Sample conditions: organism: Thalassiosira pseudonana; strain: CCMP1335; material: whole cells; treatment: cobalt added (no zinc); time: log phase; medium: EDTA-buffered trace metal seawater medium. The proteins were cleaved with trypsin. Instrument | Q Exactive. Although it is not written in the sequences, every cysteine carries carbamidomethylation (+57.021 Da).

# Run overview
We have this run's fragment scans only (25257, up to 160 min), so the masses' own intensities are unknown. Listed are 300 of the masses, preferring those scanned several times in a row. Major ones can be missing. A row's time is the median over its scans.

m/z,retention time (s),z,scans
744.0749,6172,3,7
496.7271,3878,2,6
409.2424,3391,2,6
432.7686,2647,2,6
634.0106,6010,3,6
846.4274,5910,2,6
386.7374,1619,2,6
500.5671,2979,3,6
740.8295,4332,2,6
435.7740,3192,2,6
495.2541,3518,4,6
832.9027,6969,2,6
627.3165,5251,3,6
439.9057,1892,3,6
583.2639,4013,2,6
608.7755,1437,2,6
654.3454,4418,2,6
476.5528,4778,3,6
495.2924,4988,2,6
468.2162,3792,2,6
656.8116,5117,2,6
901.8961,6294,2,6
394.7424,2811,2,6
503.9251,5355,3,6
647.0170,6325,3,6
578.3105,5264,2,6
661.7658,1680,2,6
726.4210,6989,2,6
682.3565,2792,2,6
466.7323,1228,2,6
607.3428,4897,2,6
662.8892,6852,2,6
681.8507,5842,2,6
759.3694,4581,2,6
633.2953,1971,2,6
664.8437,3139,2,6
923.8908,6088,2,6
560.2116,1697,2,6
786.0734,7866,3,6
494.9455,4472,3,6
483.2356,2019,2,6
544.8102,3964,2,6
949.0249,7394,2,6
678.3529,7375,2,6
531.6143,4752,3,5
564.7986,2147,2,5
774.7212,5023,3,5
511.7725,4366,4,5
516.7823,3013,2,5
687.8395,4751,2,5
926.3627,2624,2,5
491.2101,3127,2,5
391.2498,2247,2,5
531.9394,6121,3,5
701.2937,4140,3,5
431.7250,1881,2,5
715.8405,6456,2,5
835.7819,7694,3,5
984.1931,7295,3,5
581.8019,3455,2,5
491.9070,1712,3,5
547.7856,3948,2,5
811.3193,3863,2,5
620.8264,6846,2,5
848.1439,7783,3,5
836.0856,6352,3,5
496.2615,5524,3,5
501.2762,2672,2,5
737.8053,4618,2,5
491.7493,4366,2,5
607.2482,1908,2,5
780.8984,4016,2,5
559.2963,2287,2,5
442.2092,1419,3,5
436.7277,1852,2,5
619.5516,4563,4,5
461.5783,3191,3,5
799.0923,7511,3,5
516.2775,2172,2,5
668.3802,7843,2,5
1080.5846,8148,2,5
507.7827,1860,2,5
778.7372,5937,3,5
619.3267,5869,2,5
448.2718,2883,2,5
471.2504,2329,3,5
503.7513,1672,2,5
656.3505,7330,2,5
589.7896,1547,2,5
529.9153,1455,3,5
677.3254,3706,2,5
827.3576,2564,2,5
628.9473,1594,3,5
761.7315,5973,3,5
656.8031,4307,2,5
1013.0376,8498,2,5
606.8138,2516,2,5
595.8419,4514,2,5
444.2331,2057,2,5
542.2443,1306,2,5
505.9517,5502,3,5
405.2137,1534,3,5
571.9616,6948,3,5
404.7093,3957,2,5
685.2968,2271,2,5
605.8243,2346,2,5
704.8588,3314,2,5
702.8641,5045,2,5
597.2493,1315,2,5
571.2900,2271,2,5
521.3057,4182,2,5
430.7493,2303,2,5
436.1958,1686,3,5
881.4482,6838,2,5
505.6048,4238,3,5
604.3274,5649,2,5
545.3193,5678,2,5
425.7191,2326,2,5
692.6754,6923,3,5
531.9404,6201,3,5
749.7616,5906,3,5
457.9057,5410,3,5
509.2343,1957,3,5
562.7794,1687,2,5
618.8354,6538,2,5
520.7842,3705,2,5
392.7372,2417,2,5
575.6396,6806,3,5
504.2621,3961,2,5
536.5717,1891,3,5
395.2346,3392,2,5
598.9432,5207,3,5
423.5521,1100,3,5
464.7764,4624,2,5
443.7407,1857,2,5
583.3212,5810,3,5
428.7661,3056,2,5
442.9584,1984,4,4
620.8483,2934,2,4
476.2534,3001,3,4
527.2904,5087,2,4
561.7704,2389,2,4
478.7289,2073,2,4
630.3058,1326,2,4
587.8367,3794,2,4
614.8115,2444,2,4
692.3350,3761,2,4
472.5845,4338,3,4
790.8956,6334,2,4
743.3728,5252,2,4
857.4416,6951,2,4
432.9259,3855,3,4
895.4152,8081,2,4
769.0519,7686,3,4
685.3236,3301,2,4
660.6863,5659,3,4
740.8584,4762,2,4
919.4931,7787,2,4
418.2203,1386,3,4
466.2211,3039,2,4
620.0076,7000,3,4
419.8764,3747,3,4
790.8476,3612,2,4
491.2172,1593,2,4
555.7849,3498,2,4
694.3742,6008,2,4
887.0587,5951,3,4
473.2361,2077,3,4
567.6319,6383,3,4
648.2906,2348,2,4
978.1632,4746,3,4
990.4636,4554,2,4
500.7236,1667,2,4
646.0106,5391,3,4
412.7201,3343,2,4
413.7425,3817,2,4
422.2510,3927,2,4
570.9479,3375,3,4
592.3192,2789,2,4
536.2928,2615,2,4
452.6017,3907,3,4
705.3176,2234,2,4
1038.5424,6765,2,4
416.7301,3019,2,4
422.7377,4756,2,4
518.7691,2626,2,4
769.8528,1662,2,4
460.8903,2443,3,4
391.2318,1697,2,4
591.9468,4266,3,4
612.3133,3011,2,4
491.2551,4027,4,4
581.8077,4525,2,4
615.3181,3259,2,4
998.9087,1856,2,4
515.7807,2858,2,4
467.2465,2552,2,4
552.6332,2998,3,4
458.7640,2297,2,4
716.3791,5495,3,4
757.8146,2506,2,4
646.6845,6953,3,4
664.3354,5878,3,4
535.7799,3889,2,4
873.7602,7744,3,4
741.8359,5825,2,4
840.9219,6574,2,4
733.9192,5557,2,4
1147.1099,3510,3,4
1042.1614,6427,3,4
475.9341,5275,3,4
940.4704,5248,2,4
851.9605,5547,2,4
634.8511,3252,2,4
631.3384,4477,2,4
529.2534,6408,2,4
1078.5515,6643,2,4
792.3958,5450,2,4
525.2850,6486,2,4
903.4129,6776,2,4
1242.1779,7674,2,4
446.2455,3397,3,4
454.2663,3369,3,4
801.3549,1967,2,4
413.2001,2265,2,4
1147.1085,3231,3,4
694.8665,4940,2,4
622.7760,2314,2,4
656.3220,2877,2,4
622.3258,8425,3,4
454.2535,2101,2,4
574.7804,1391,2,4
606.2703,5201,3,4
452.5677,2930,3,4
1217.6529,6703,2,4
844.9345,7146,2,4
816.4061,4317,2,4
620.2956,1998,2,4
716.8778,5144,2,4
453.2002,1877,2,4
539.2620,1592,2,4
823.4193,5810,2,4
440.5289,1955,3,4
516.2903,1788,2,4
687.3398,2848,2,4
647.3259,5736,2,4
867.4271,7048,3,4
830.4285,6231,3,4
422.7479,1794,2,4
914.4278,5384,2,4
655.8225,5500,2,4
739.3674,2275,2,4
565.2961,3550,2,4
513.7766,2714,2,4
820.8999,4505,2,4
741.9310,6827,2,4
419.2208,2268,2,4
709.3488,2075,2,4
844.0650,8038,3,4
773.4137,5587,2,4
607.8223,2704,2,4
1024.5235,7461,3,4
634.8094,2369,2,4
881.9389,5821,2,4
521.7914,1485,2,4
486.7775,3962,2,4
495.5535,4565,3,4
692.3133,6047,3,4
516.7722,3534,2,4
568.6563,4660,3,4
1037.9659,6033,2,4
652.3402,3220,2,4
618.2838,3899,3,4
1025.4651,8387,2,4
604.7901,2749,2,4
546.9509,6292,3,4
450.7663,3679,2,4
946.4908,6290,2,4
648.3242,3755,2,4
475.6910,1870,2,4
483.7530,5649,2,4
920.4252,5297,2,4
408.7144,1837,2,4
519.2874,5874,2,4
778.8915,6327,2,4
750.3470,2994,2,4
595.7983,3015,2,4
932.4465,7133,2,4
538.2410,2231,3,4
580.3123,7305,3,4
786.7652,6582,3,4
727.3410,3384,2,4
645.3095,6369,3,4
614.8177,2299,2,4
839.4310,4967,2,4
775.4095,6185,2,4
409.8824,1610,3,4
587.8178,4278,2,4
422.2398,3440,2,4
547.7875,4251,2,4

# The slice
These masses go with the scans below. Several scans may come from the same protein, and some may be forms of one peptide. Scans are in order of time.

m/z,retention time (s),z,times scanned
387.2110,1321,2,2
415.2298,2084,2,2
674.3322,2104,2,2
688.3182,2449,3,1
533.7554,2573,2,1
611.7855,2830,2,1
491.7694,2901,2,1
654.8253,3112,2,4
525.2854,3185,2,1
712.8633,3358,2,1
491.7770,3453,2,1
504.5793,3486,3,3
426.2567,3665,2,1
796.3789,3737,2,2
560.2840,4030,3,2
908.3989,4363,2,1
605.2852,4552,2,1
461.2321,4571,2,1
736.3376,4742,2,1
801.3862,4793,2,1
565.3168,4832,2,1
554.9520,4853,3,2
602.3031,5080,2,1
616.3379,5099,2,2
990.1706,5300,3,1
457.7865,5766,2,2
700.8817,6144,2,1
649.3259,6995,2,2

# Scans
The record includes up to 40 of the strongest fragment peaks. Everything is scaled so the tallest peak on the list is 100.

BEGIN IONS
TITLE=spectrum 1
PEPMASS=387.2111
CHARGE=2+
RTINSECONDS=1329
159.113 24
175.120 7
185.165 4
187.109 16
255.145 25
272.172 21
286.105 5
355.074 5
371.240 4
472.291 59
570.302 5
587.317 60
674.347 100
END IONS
Peak annotations: y(1) 175.120 | y(2) 272.172 | y(3) 371.240 | y(4) 472.291 | y(5) 587.317 | y(6) 674.347 | b(2) 187.109 | y(2)-NH3 255.145 | a(2) 159.113
Ranked matches:
- VSDTVPR	very strong, 99%
From: RL3, ribosomal protein 3, 60S large ribosomal subunit (RL3, B5YMS4, Thalassiosira pseudonana)

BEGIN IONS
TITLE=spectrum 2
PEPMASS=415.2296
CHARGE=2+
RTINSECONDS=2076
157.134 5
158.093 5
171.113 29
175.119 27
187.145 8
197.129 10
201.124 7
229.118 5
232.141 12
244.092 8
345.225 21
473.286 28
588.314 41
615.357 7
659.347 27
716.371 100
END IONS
Peak annotations: y(1) 175.119 | y(2) 232.141 | y(3) 345.225 | y(4) 473.286 | y(5) 588.314 | y(6) 659.347 | y(7) 716.371 | b(2) 171.113 | y(1)-NH3 158.093 | DQ internal 244.092
Ranked matches:
- LGADQLGR	very strong, 99%
From: DHHA2 domain-containing protein (THAPSDRAFT_24568, B8CAU4, Thalassiosira pseudonana)

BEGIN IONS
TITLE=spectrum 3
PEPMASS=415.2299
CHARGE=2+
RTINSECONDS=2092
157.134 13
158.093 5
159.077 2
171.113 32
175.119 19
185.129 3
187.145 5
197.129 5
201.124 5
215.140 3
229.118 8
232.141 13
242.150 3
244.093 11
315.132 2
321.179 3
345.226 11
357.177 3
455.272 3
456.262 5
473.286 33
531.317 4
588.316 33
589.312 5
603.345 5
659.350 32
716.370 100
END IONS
The same precursor as scan 2 and at about the same time. Shared peaks include scan 2's b(2), y(1), y(2), y(3), y(4), y(5), y(6) and y(7).
Peak annotations: y(1) 175.119 | y(2) 232.141 | y(3) 345.226 | y(4) 473.286 | y(5) 588.316 | y(6) 659.350 | y(7) 716.370 | b(2) 171.113 | b(3) 242.150 | b(4) 357.177 | y(1)-NH3 158.093 | y(4)-H2O 455.272 | y(4)-NH3 456.262 | DQ internal 244.093 | ADQ internal 315.132
Ranked matches:
- LGADQLGR	very strong, 99%
From: DHHA2 domain-containing protein (THAPSDRAFT_24568, B8CAU4, Thalassiosira pseudonana)

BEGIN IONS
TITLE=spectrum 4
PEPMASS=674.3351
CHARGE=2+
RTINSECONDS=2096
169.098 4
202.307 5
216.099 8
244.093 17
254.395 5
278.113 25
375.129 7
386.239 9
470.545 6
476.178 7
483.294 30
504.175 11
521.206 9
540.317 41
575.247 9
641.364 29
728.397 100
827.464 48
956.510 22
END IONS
Peak annotations: y(4) 386.239 | y(5) 483.294 | y(6) 540.317 | y(7) 641.364 | y(8) 728.397 | y(9) 827.464 | y(10) 956.510 | b(3) 278.113 | b(5) 521.206 | b(4)-NH3 375.129 | b(5)-NH3 504.175 | PA internal 169.098 | NE-CO internal 216.099 | NE internal 244.093
Ranked matches:
- GGYNEVSTGPPAAK	strong, 90%
From: Uncharacterized protein (THAPSDRAFT_23929, B8C7V5, Thalassiosira pseudonana)

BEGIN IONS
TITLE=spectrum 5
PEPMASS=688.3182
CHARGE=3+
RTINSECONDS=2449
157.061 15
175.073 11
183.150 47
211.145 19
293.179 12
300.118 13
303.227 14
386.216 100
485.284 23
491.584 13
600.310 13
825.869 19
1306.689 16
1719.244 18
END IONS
Peak annotations: y(3) 386.216 | y(4) 485.284 | y(5) 600.310 | y(15) 2+ 825.869 | b(3) 300.118 | a(2) 175.073 | PL-CO internal 183.150 | PL internal 211.145
Ranked matches:
- SDPLPTHNEGAETNDVPNR	strong, 90%
From: Uncharacterized protein (THAPSDRAFT_22443, B8C0E6, Thalassiosira pseudonana)

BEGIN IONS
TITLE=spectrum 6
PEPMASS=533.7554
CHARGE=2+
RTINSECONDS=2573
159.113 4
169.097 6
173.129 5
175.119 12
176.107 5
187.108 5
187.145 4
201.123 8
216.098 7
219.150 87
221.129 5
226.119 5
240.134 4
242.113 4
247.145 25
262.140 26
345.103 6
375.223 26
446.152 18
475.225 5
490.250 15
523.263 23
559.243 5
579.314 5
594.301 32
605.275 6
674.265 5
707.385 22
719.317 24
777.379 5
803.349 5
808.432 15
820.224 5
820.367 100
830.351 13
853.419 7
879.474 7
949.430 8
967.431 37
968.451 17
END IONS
Peak annotations: y(2) 262.140 | y(3) 375.223 | y(4) 490.250 | y(5) 605.275 | y(6) 719.317 | y(7) 820.367 | y(8) 967.431 | b(2) 247.145 | y(7)-NH3 803.349 | y(8)-H2O 949.430 | y(8)-H2O 2+ 475.225 | b(5)-H2O 559.243 | b(6)-H2O 674.265 | a(2) 219.150 | TN internal 216.098 | NDD internal 345.103 | TNDD internal 446.152
Ranked matches:
- VFTNDDLDK	very strong, 99%
From: guanylate kinase (THAPSDRAFT_3448, B8BXT9, Thalassiosira pseudonana)

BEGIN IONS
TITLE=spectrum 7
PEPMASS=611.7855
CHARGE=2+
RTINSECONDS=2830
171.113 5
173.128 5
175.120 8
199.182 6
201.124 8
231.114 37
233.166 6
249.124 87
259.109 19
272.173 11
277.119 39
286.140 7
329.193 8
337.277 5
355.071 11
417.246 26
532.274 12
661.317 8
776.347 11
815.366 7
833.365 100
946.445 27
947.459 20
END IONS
Peak annotations: y(4) 417.246 | y(5) 532.274 | y(6) 661.317 | y(7) 776.347 | y(8) 833.365 | y(9) 946.445 | b(2) 277.119 | b(2)-H2O 259.109 | a(2) 249.124 | IG internal 171.113 | IGD internal 286.140
Ranked matches:
- EFIGDEDGNVK	very strong, 99%
From: Glutamate synthase (gltD, B8C4A8, Thalassiosira pseudonana)

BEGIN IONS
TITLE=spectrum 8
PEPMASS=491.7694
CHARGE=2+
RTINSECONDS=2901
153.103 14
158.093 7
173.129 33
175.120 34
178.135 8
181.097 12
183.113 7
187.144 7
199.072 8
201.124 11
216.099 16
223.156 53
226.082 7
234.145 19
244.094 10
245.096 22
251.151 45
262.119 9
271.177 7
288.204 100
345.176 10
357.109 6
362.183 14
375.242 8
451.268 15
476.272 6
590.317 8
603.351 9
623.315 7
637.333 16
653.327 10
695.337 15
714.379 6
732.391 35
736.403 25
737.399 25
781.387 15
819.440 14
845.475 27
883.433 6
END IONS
Peak annotations: y(1) 175.120 | y(2) 288.204 | y(5) 603.351 | y(6) 732.391 | y(7) 845.475 | b(2) 251.151 | b(6) 695.337 | y(1)-NH3 158.093 | y(2)-NH3 271.177 | y(6)-H2O 714.379 | b(3)-H2O 362.183 | a(2) 223.156 | SI-CO internal 173.129 | SI-H2O internal 183.113 | SI internal 201.124
Ranked matches:
- HLESIDLR	very strong, 99%
From: RL3, ribosomal protein 3, 60S large ribosomal subunit (RL3, B5YMS4, Thalassiosira pseudonana)

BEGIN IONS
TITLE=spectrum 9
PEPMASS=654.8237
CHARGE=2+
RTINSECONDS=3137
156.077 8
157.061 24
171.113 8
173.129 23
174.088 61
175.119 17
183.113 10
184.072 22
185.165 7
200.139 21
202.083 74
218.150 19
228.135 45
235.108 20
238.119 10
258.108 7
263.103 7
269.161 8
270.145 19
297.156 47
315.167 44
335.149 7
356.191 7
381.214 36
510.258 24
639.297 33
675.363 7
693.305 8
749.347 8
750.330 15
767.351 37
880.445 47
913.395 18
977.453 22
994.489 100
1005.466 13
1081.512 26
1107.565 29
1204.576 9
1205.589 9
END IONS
Peak annotations: y(2) 218.150 | y(3) 381.214 | y(4) 510.258 | y(5) 639.297 | y(6) 767.351 | y(7) 880.445 | y(8) 994.489 | y(9) 1107.565 | b(2) 202.083 | b(3) 315.167 | y(2)-H2O 200.139 | y(6)-H2O 749.347 | y(6)-NH3 750.330 | y(8)-NH3 977.453 | b(2)-H2O 184.072 | b(3)-H2O 297.156 | a(2) 174.088 | IN internal 228.135 | YA internal 235.108 | QE internal 258.108 | NLQ internal 356.191
Ranked matches:
- NSINLQEEYAK	very strong, 99%
From: Rubisco expression protein (cbbX, A0T0U6, Thalassiosira pseudonana)

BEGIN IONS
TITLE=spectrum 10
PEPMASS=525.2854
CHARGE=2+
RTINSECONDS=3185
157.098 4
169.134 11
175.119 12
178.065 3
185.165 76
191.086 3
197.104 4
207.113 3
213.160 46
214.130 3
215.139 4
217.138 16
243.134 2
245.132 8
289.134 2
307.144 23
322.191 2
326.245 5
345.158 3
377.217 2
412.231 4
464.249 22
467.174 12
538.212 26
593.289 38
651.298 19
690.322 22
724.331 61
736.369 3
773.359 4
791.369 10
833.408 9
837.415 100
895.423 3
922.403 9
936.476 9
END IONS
Peak annotations: y(1) 175.119 | y(3) 377.217 | y(4) 464.249 | y(5) 593.289 | y(6) 724.331 | y(7) 837.415 | y(8) 936.476 | b(2) 213.160 | b(3) 326.245 | a(2) 185.165 | IM-CO internal 217.138 | IM internal 245.132
Ranked matches:
- LVIMESTTR	very strong, 99%
From: Small ribosomal subunit protein bS16c (rps16, A0T0W6, Thalassiosira pseudonana)

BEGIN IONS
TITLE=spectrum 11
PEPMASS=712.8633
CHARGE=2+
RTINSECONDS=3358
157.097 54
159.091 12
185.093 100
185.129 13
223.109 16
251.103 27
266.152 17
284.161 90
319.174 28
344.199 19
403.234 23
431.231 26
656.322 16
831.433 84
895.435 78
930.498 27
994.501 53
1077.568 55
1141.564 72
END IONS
Peak annotations: y(3) 319.174 | y(8) 895.435 | y(9) 994.501 | y(10) 1141.564 | b(2) 185.093 | b(3) 284.161 | b(4) 431.231 | y(8)-CH4SO 831.433 | y(9)-CH4SO 930.498 | y(10)-CH4SO 1077.568 | b(3)-H2O 266.152 | a(2) 157.097 | a(4) 403.234 | PVF internal 344.199
Ranked matches:
- SPVFVTTM[+15.9949]QVGSR	strong, 90%
From: very-long-chain (3R)-3-hydroxyacyl-CoA dehydratase (THAPS_6781, B5YMG6, Thalassiosira pseudonana)

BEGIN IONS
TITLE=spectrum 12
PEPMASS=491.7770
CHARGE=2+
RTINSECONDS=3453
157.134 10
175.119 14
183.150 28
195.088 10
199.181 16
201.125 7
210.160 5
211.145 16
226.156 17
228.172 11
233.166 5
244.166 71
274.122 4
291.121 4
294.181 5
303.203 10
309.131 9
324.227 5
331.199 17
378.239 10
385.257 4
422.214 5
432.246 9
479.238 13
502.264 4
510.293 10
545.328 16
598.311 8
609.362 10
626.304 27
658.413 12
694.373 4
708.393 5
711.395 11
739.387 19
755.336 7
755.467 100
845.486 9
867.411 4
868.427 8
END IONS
Peak annotations: y(2) 244.166 | y(8) 845.486 | b(2) 195.088 | b(3) 309.131 | b(4) 422.214 | b(5) 479.238 | b(6) 626.304 | b(7) 739.387 | y(2)-H2O 226.156 | b(3)-H2O 291.121 | a(6) 598.311 | a(7) 711.395
Ranked matches:
- HGNLGFLPK	very strong, 99%
From: RL3, ribosomal protein 3, 60S large ribosomal subunit (RL3, B5YMS4, Thalassiosira pseudonana)

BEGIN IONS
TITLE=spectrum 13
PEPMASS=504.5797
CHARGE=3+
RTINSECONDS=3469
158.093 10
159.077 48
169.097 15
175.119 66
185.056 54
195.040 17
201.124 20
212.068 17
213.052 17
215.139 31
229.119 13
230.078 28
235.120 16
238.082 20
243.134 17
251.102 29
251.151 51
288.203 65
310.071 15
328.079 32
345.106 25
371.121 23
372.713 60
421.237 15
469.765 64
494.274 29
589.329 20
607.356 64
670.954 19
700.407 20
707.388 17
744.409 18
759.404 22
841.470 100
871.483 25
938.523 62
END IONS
Peak annotations: y(1) 175.119 | y(4) 494.274 | y(5) 607.356 | y(6) 744.409 | y(6) 2+ 372.713 | y(7) 841.470 | y(7) 2+ 421.237 | y(8) 938.523 | y(8) 2+ 469.765 | b(2) 230.078 | b(3) 345.106 | y(1)-NH3 158.093 | b(2)-H2O 212.068 | b(2)-NH3 213.052 | b(3)-NH3 328.079 | AS internal 159.077 | AP internal 169.097 | LT internal 215.139 | PH internal 235.120 | HL internal 251.151
Ranked matches:
- DNDASAPPHLTAFR	very strong, 99%
From: RL3, ribosomal protein 3, 60S large ribosomal subunit (RL3, B5YMS4, Thalassiosira pseudonana)

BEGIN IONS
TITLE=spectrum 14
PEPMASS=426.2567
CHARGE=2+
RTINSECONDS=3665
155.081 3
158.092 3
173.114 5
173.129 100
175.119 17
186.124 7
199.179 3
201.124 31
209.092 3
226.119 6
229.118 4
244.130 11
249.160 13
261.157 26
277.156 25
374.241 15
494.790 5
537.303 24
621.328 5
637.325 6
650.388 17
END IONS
Peak annotations: y(2) 261.157 | y(3) 374.241 | y(4) 537.303 | y(5) 650.388 | b(2) 201.124 | y(2)-NH3 244.130 | a(2) 173.129 | IY-CO internal 249.160 | IY internal 277.156
Ranked matches:
- SLIYLNK as its M+1 isotope	strong, 95%
From: DHHA2 domain-containing protein (THAPSDRAFT_24568, B8CAU4, Thalassiosira pseudonana)

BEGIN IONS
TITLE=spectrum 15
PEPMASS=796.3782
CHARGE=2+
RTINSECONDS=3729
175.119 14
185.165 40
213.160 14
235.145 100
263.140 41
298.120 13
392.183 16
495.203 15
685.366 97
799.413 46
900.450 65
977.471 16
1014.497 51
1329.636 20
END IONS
Peak annotations: y(1) 175.119 | y(6) 685.366 | y(7) 799.413 | y(8) 900.450 | y(9) 1014.497 | y(11) 1329.636 | b(2) 263.140 | b(3) 392.183 | a(2) 235.145
Ranked matches:
- YVEWNTNPGEQVR	very strong, 99%
From: DHHA2 domain-containing protein (THAPSDRAFT_24568, B8CAU4, Thalassiosira pseudonana)

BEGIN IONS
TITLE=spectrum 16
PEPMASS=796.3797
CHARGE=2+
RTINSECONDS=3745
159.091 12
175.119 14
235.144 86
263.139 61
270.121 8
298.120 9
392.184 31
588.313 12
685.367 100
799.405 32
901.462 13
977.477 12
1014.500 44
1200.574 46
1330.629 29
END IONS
Same precursor as scan 15 and at about the same time. Shared peaks include scan 15's b(2), b(3), y(1), y(6), y(7) and y(9).
Peak annotations: y(1) 175.119 | y(5) 588.313 | y(6) 685.367 | y(7) 799.405 | y(9) 1014.500 | y(10) 1200.574 | b(2) 263.139 | b(3) 392.184 | a(2) 235.144 | imm W 159.091
Ranked matches:
- YVEWNTNPGEQVR	very strong, 99%
From: DHHA2 domain-containing protein (THAPSDRAFT_24568, B8CAU4, Thalassiosira pseudonana)

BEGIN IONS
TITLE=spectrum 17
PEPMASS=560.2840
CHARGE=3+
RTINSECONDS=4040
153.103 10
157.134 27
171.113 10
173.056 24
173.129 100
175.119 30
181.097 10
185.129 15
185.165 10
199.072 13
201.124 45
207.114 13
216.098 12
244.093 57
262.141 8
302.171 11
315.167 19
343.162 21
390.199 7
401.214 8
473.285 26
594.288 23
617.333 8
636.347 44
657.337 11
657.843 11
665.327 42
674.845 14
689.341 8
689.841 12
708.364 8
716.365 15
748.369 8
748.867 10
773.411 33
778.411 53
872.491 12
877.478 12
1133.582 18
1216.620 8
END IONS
Peak annotations: y(1) 175.119 | y(4) 473.285 | y(5) 636.347 | y(6) 773.411 | y(10) 1133.582 | y(12) 2+ 689.341 | b(2) 201.124 | b(3) 302.171 | y(11)-CH4SO 1216.620 | a(2) 173.129 | y(12) 2+ isotope 689.841
Ranked matches:
- SITPM[+15.9949]GGFVHYGQIR	very strong, 99%
From: RL3, ribosomal protein 3, 60S large ribosomal subunit (RL3, B5YMS4, Thalassiosira pseudonana)

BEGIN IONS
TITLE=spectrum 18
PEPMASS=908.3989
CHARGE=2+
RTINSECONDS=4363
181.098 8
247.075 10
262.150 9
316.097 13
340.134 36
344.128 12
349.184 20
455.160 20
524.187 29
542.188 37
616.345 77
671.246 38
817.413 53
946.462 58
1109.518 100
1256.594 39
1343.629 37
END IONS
Peak annotations: y(2) 262.150 | y(3) 349.184 | y(6) 616.345 | y(8) 817.413 | y(9) 946.462 | y(10) 1109.518 | y(11) 1256.594 | y(12) 1343.629 | b(3)-H2O 340.134 | b(4)-H2O 455.160 | b(5)-H2O 542.188 | MD internal 247.075 | PMD internal 344.128
Ranked matches:
- EPMDSFYESNPGLSSR	very strong, 99%
From: Rubisco expression protein (cbbX, A0T0U6, Thalassiosira pseudonana)

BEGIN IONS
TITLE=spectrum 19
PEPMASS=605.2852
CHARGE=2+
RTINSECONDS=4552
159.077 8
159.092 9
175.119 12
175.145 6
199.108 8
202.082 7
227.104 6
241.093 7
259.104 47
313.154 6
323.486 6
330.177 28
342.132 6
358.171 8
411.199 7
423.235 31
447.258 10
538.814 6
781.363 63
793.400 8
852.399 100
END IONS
Peak annotations: y(1) 175.119 | y(3) 423.235 | y(6) 781.363 | y(7) 852.399 | b(3) 202.082 | b(4) 259.104 | b(5) 358.171 | b(4)-H2O 241.093 | b(6)-H2O 411.199 | a(5) 330.177 | imm W 159.092
Ranked matches:
- SGGGVAGWDTFR	very strong, 99%
From: Dolichol-phosphate mannosyltransferase subunit 1 (THAPSDRAFT_33330, B8C1A1, Thalassiosira pseudonana)

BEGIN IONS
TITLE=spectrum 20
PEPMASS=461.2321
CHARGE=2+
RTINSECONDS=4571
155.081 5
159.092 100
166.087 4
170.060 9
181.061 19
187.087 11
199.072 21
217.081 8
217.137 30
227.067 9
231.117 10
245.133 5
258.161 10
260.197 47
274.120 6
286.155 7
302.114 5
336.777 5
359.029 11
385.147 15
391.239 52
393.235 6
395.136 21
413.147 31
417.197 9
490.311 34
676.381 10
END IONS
Peak annotations: y(2) 260.197 | y(3) 391.239 | y(4) 490.311 | y(5) 676.381 | b(2)-H2O 227.067 | b(3)-H2O 413.147 | a(2) 217.081 | MI-CO internal 217.137 | VM internal 231.117 | MI internal 245.133 | WV-CO internal 258.161 | DW-CO internal 274.120 | WV internal 286.155 | DW internal 302.114 | WVM internal 417.197 | imm W 159.092
Ranked matches:
- EDWVMIK as its M+1 isotope	strong, 85%
- EDWVMLK as its M+1 isotope	very weak, 10%
From: RL3, ribosomal protein 3, 60S large ribosomal subunit (RL3, B5YMS4, Thalassiosira pseudonana)

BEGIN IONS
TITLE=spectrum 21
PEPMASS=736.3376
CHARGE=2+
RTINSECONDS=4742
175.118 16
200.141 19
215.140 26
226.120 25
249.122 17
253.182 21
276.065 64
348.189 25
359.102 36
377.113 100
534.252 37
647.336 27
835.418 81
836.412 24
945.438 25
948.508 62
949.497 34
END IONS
Peak annotations: y(3) 348.189 | y(5) 534.252 | y(6) 647.336 | y(8) 835.418 | y(9) 948.508 | b(2) 276.065 | b(3) 377.113 | b(3)-H2O 359.102 | TL internal 215.140 | TF internal 249.122
Ranked matches:
- CDTFLSTLGESNK	very strong, 99%
From: very-long-chain (3R)-3-hydroxyacyl-CoA dehydratase (THAPS_6781, B5YMG6, Thalassiosira pseudonana)

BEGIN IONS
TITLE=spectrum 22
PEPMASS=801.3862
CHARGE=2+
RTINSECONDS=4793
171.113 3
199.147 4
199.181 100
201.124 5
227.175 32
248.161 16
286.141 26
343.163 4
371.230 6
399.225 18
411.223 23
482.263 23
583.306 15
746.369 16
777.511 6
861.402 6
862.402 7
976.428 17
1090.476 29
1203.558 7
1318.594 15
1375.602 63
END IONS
Peak annotations: y(2) 248.161 | y(3) 411.223 | y(4) 482.263 | y(5) 583.306 | y(6) 746.369 | y(7) 861.402 | y(8) 976.428 | y(9) 1090.476 | y(10) 1203.558 | y(11) 1318.594 | y(12) 1375.602 | b(2) 227.175 | b(4) 399.225 | a(2) 199.181 | a(4) 371.230 | LG internal 171.113 | LGD internal 286.141 | DLN internal 343.163
Ranked matches:
- LLGDLNDDYTAYTK	very strong, 99%
From: DHHA2 domain-containing protein (THAPSDRAFT_24568, B8CAU4, Thalassiosira pseudonana)

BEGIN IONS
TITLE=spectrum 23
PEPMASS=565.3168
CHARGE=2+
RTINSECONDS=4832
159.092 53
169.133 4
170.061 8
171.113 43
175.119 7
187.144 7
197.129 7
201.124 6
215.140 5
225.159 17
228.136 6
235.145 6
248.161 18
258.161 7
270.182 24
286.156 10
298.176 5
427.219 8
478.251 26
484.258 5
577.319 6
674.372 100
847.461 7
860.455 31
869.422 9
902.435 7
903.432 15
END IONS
Peak annotations: y(2) 248.161 | y(4) 478.251 | y(5) 577.319 | y(6) 674.372 | y(7) 860.455 | b(2) 171.113 | b(3) 270.182 | PV-CO internal 169.133 | PV internal 197.129 | VT internal 201.124 | VW-CO internal 258.161 | VW internal 286.156 | PVT internal 298.176 | PVTE internal 427.219 | WPVT internal 484.258 | imm W 159.092
Ranked matches:
- GLVWPVTETK	very strong, 99%
From: very-long-chain (3R)-3-hydroxyacyl-CoA dehydratase (THAPS_6781, B5YMG6, Thalassiosira pseudonana)

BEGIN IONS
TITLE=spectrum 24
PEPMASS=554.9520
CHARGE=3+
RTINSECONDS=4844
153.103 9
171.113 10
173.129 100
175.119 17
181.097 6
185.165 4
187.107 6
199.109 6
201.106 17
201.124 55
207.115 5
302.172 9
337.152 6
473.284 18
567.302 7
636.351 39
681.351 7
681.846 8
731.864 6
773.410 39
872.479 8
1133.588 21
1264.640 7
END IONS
Relative to scan 17, the neutral mass is about 16.00 Da lighter. Recurring here: that scan's b(2), b(3), y(1), y(4), y(5), y(6) and y(10). Moved by the same mass, divided by the ion's charge: that scan's y(12) 2+ to 681.351.
Peak annotations: y(1) 175.119 | y(4) 473.284 | y(5) 636.351 | y(6) 773.410 | y(7) 872.479 | y(10) 1133.588 | y(10) 2+ 567.302 | y(11) 1264.640 | y(12) 2+ 681.351 | y(13) 2+ 731.864 | b(2) 201.124 | b(3) 302.172 | a(2) 173.129 | TP-CO internal 171.113 | TP-H2O internal 181.097 | TP internal 199.109
Ranked matches:
- SITPMGGFVHYGQIR	very strong, 99%
From: RL3, ribosomal protein 3, 60S large ribosomal subunit (RL3, B5YMS4, Thalassiosira pseudonana)

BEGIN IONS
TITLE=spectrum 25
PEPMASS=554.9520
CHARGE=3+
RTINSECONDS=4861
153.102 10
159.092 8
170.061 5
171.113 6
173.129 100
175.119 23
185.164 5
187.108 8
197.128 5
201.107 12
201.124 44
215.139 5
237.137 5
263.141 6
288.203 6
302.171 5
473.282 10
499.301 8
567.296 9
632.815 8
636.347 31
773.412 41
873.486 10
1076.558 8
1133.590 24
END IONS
The same precursor as scan 24 and at about the same time. The peaks in common include scan 24's b(2), b(3), y(1), y(4), y(5), y(6), y(10) and y(10) 2+.
Peak annotations: y(1) 175.119 | y(2) 288.203 | y(4) 473.282 | y(5) 636.347 | y(6) 773.412 | y(9) 1076.558 | y(10) 1133.590 | y(10) 2+ 567.296 | y(11) 2+ 632.815 | b(2) 201.124 | b(3) 302.171 | a(2) 173.129 | IT-H2O internal 197.128 | IT internal 215.139 | VH internal 237.137
Ranked matches:
- SITPMGGFVHYGQIR	very strong, 99%
From: RL3, ribosomal protein 3, 60S large ribosomal subunit (RL3, B5YMS4, Thalassiosira pseudonana)

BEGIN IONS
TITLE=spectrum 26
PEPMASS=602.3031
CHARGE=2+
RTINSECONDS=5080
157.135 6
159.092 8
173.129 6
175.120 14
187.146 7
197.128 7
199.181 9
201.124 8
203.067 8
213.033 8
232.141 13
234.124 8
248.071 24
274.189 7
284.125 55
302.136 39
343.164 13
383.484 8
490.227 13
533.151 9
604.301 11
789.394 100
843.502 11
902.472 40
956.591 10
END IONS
Peak annotations: y(1) 175.120 | y(2) 232.141 | y(4) 490.227 | y(6) 789.394 | y(7) 902.472 | b(2) 203.067 | b(3) 302.136 | b(3)-H2O 284.125 | imm W 159.092
Ranked matches:
- DSVLWIEEGR	very strong, 99%
From: DHHA2 domain-containing protein (THAPSDRAFT_24568, B8CAU4, Thalassiosira pseudonana)

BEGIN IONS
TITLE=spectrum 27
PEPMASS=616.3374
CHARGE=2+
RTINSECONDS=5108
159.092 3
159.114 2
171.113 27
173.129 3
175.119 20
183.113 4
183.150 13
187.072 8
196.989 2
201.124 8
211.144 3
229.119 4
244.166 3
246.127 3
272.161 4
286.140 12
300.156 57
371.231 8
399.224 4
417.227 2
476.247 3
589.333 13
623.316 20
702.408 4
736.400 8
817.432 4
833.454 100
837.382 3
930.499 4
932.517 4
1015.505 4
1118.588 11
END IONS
Peak annotations: y(1) 175.119 | y(5) 623.316 | y(6) 736.400 | y(7) 833.454 | y(7) 2+ 417.227 | y(8) 932.517 | y(10) 1118.588 | b(2) 171.113 | b(3) 300.156 | b(4) 399.224 | a(3) 272.161 | a(4) 371.231 | IS-CO internal 173.129 | IS-H2O internal 183.113 | PI-CO internal 183.150 | GE internal 187.072 | IS internal 201.124 | PI internal 211.144 | EV internal 229.119 | GEV internal 286.140
Ranked matches:
- IGEVPISFVDR	very strong, 98%
From: Dolichol-phosphate mannosyltransferase subunit 1 (THAPSDRAFT_33330, B8C1A1, Thalassiosira pseudonana)

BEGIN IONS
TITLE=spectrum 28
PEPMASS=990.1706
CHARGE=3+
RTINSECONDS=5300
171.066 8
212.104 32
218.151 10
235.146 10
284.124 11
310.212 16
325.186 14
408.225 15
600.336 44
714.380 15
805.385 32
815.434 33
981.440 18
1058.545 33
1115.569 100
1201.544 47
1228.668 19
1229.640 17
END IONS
Peak annotations: y(2) 218.151 | y(6) 600.336 | y(7) 714.380 | y(8) 815.434 | y(8) 2+ 408.225 | y(11) 1058.545 | y(12) 1115.569 | y(13) 1228.668 | b(13) 1201.544 | b(17)-NH3 2+ 805.385 | PN internal 212.104 | PAD internal 284.124 | PNL internal 325.186
Ranked matches:
- GSGGSDADKPLTDPNLTLIGGSVTNPADVAK as its M+1 isotope	strong, 90%
From: NAD(P)-binding domain-containing protein (THAPSDRAFT_9467, B8CBE7, Thalassiosira pseudonana)

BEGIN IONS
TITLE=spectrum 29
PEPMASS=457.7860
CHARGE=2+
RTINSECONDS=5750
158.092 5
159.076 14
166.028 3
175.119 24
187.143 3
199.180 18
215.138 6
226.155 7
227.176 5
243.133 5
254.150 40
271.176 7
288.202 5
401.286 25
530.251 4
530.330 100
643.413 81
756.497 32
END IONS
Peak annotations: y(1) 175.119 | y(2) 288.202 | y(3) 401.286 | y(4) 530.330 | y(5) 643.413 | y(6) 756.497 | b(2) 159.076 | y(1)-NH3 158.092 | y(2)-NH3 271.176 | b(3)-H2O 254.150 | TL-CO internal 187.143 | LI-CO internal 199.180 | TL internal 215.138 | LI internal 227.176 | IE internal 243.133
Ranked matches:
- GTLIELLR	very strong, 99%
From: guanylate kinase (THAPSDRAFT_3448, B8BXT9, Thalassiosira pseudonana)

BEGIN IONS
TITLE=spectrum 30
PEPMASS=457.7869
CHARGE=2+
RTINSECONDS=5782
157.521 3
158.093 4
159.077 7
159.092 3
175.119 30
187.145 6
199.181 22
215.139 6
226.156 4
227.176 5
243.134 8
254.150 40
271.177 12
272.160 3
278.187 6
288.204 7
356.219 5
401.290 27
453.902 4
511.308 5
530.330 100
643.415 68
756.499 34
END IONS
The same precursor as scan 29. Shared peaks include scan 29's b(2), y(1), y(2), y(3), y(4), y(5) and y(6).
Peak annotations: y(1) 175.119 | y(2) 288.204 | y(3) 401.290 | y(4) 530.330 | y(5) 643.415 | y(6) 756.499 | b(2) 159.077 | b(3) 272.160 | y(1)-NH3 158.093 | y(2)-NH3 271.177 | b(3)-H2O 254.150 | TL-CO internal 187.145 | LI-CO internal 199.181 | TL internal 215.139 | LI internal 227.176 | IE internal 243.134 | LIE internal 356.219
Ranked matches:
- GTLIELLR	very strong, 99%
From: guanylate kinase (THAPSDRAFT_3448, B8BXT9, Thalassiosira pseudonana)

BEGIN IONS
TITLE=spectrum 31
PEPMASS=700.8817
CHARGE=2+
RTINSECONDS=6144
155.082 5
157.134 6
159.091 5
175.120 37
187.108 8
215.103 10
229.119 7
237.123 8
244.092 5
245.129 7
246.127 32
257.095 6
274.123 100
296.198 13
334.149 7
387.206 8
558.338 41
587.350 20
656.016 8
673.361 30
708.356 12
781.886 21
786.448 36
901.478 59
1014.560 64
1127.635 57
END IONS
Peak annotations: y(1) 175.120 | y(5) 558.338 | y(6) 673.361 | y(7) 786.448 | y(8) 901.478 | y(9) 1014.560 | y(10) 1127.635 | b(2) 274.123 | b(3) 387.206 | a(2) 246.127 | DV-CO internal 187.108 | DV internal 215.103 | LD internal 229.119
Ranked matches:
- ICILDIDVQGVR	very strong, 99%
From: guanylate kinase (THAPSDRAFT_3448, B8BXT9, Thalassiosira pseudonana)

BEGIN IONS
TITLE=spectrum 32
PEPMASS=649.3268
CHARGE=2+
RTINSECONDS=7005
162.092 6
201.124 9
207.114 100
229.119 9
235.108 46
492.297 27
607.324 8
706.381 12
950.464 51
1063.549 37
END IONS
Peak annotations: y(4) 492.297 | y(5) 607.324 | y(8) 950.464 | y(9) 1063.549 | b(2) 235.108 | a(2) 207.114 | LD-CO internal 201.124 | LD internal 229.119
Ranked matches:
- SFLDEVDLFGR	very strong, 99%
From: DHHA2 domain-containing protein (THAPSDRAFT_24568, B8CAU4, Thalassiosira pseudonana)

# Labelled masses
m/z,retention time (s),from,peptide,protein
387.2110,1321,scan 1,VSDTVPR,RL3
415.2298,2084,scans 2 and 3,LGADQLGR,DHHA2 domain-containing protein (B8CAU4)
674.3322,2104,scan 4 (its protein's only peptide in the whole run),GGYNEVSTGPPAAK,Uncharacterized protein (B8C7V5) (rests on one peptide)
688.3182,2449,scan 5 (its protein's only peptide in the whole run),SDPLPTHNEGAETNDVPNR,Uncharacterized protein (B8C0E6) (rests on one peptide)
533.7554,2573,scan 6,VFTNDDLDK,guanylate kinase (B8BXT9)
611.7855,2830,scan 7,EFIGDEDGNVK,gltD
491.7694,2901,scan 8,HLESIDLR,RL3
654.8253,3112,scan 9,NSINLQEEYAK,cbbX
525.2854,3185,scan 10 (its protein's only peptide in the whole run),LVIMESTTR,rps16 (rests on one peptide)
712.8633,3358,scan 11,SPVFVTTM[+15.9949]QVGSR,very-long-chain (3R)-3-hydroxyacyl-CoA dehydratase (B5YMG6)
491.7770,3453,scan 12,HGNLGFLPK,RL3
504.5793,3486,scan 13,DNDASAPPHLTAFR,RL3
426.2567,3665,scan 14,SLIYLNK as its M+1 isotope,DHHA2 domain-containing protein (B8CAU4)
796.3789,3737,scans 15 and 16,YVEWNTNPGEQVR,DHHA2 domain-containing protein (B8CAU4)
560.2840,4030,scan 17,SITPM[+15.9949]GGFVHYGQIR,RL3
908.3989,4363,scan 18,EPMDSFYESNPGLSSR,cbbX
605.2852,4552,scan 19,SGGGVAGWDTFR,Dolichol-phosphate mannosyltransferase subunit 1 (B8C1A1)
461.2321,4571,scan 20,EDWVMIK as its M+1 isotope,RL3
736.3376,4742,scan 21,CDTFLSTLGESNK,very-long-chain (3R)-3-hydroxyacyl-CoA dehydratase (B5YMG6)
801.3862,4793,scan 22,LLGDLNDDYTAYTK,DHHA2 domain-containing protein (B8CAU4)
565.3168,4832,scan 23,GLVWPVTETK,very-long-chain (3R)-3-hydroxyacyl-CoA dehydratase (B5YMG6)
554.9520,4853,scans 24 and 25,SITPMGGFVHYGQIR,RL3
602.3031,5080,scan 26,DSVLWIEEGR,DHHA2 domain-containing protein (B8CAU4)
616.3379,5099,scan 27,IGEVPISFVDR,Dolichol-phosphate mannosyltransferase subunit 1 (B8C1A1)
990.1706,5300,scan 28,GSGGSDADKPLTDPNLTLIGGSVTNPADVAK as its M+1 isotope,NAD(P)-binding domain-containing protein (B8CBE7)
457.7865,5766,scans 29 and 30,GTLIELLR,guanylate kinase (B8BXT9)
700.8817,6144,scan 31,ICILDIDVQGVR,guanylate kinase (B8BXT9)
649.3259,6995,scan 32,SFLDEVDLFGR,DHHA2 domain-containing protein (B8CAU4)

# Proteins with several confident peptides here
- Scans 1, 8, 12, 13, 17, 20, 24 and 25: 6 peptides of RL3, ribosomal protein 3, 60S large ribosomal subunit (RL3, B5YMS4, Thalassiosira pseudonana). These scans cover residues 11-19, 35-48, 263-269, 307-328 and 353-360 of its 395 residues.
- Scans 2, 3, 14, 15, 16, 22, 26 and 32: 6 peptides of DHHA2 domain-containing protein (THAPSDRAFT_24568, B8CAU4, Thalassiosira pseudonana). These scans cover residues 663-672, 873-887, 945-955 and 1121-1147 of its 1631 residues.
- Scans 6, 29, 30 and 31: 3 peptides of guanylate kinase (THAPSDRAFT_3448, B8BXT9, Thalassiosira pseudonana). These scans cover residues 68-75, 147-158 and 218-226 of its 243 residues.
- Scans 9 and 18: 2 peptides of Rubisco expression protein (cbbX, A0T0U6, Thalassiosira pseudonana). These scans cover residues 2-12 and 172-187 of its 287 residues.
- Scans 11, 21 and 23: 3 peptides of very-long-chain (3R)-3-hydroxyacyl-CoA dehydratase (THAPS_6781, B5YMG6, Thalassiosira pseudonana). These scans cover residues 108-120, 203-215 and 261-270 of its 788 residues.
- Scans 19 and 27: 2 peptides of Dolichol-phosphate mannosyltransferase subunit 1 (THAPSDRAFT_33330, B8C1A1, Thalassiosira pseudonana). These scans cover residues 135-146 and 210-220 of its 246 residues.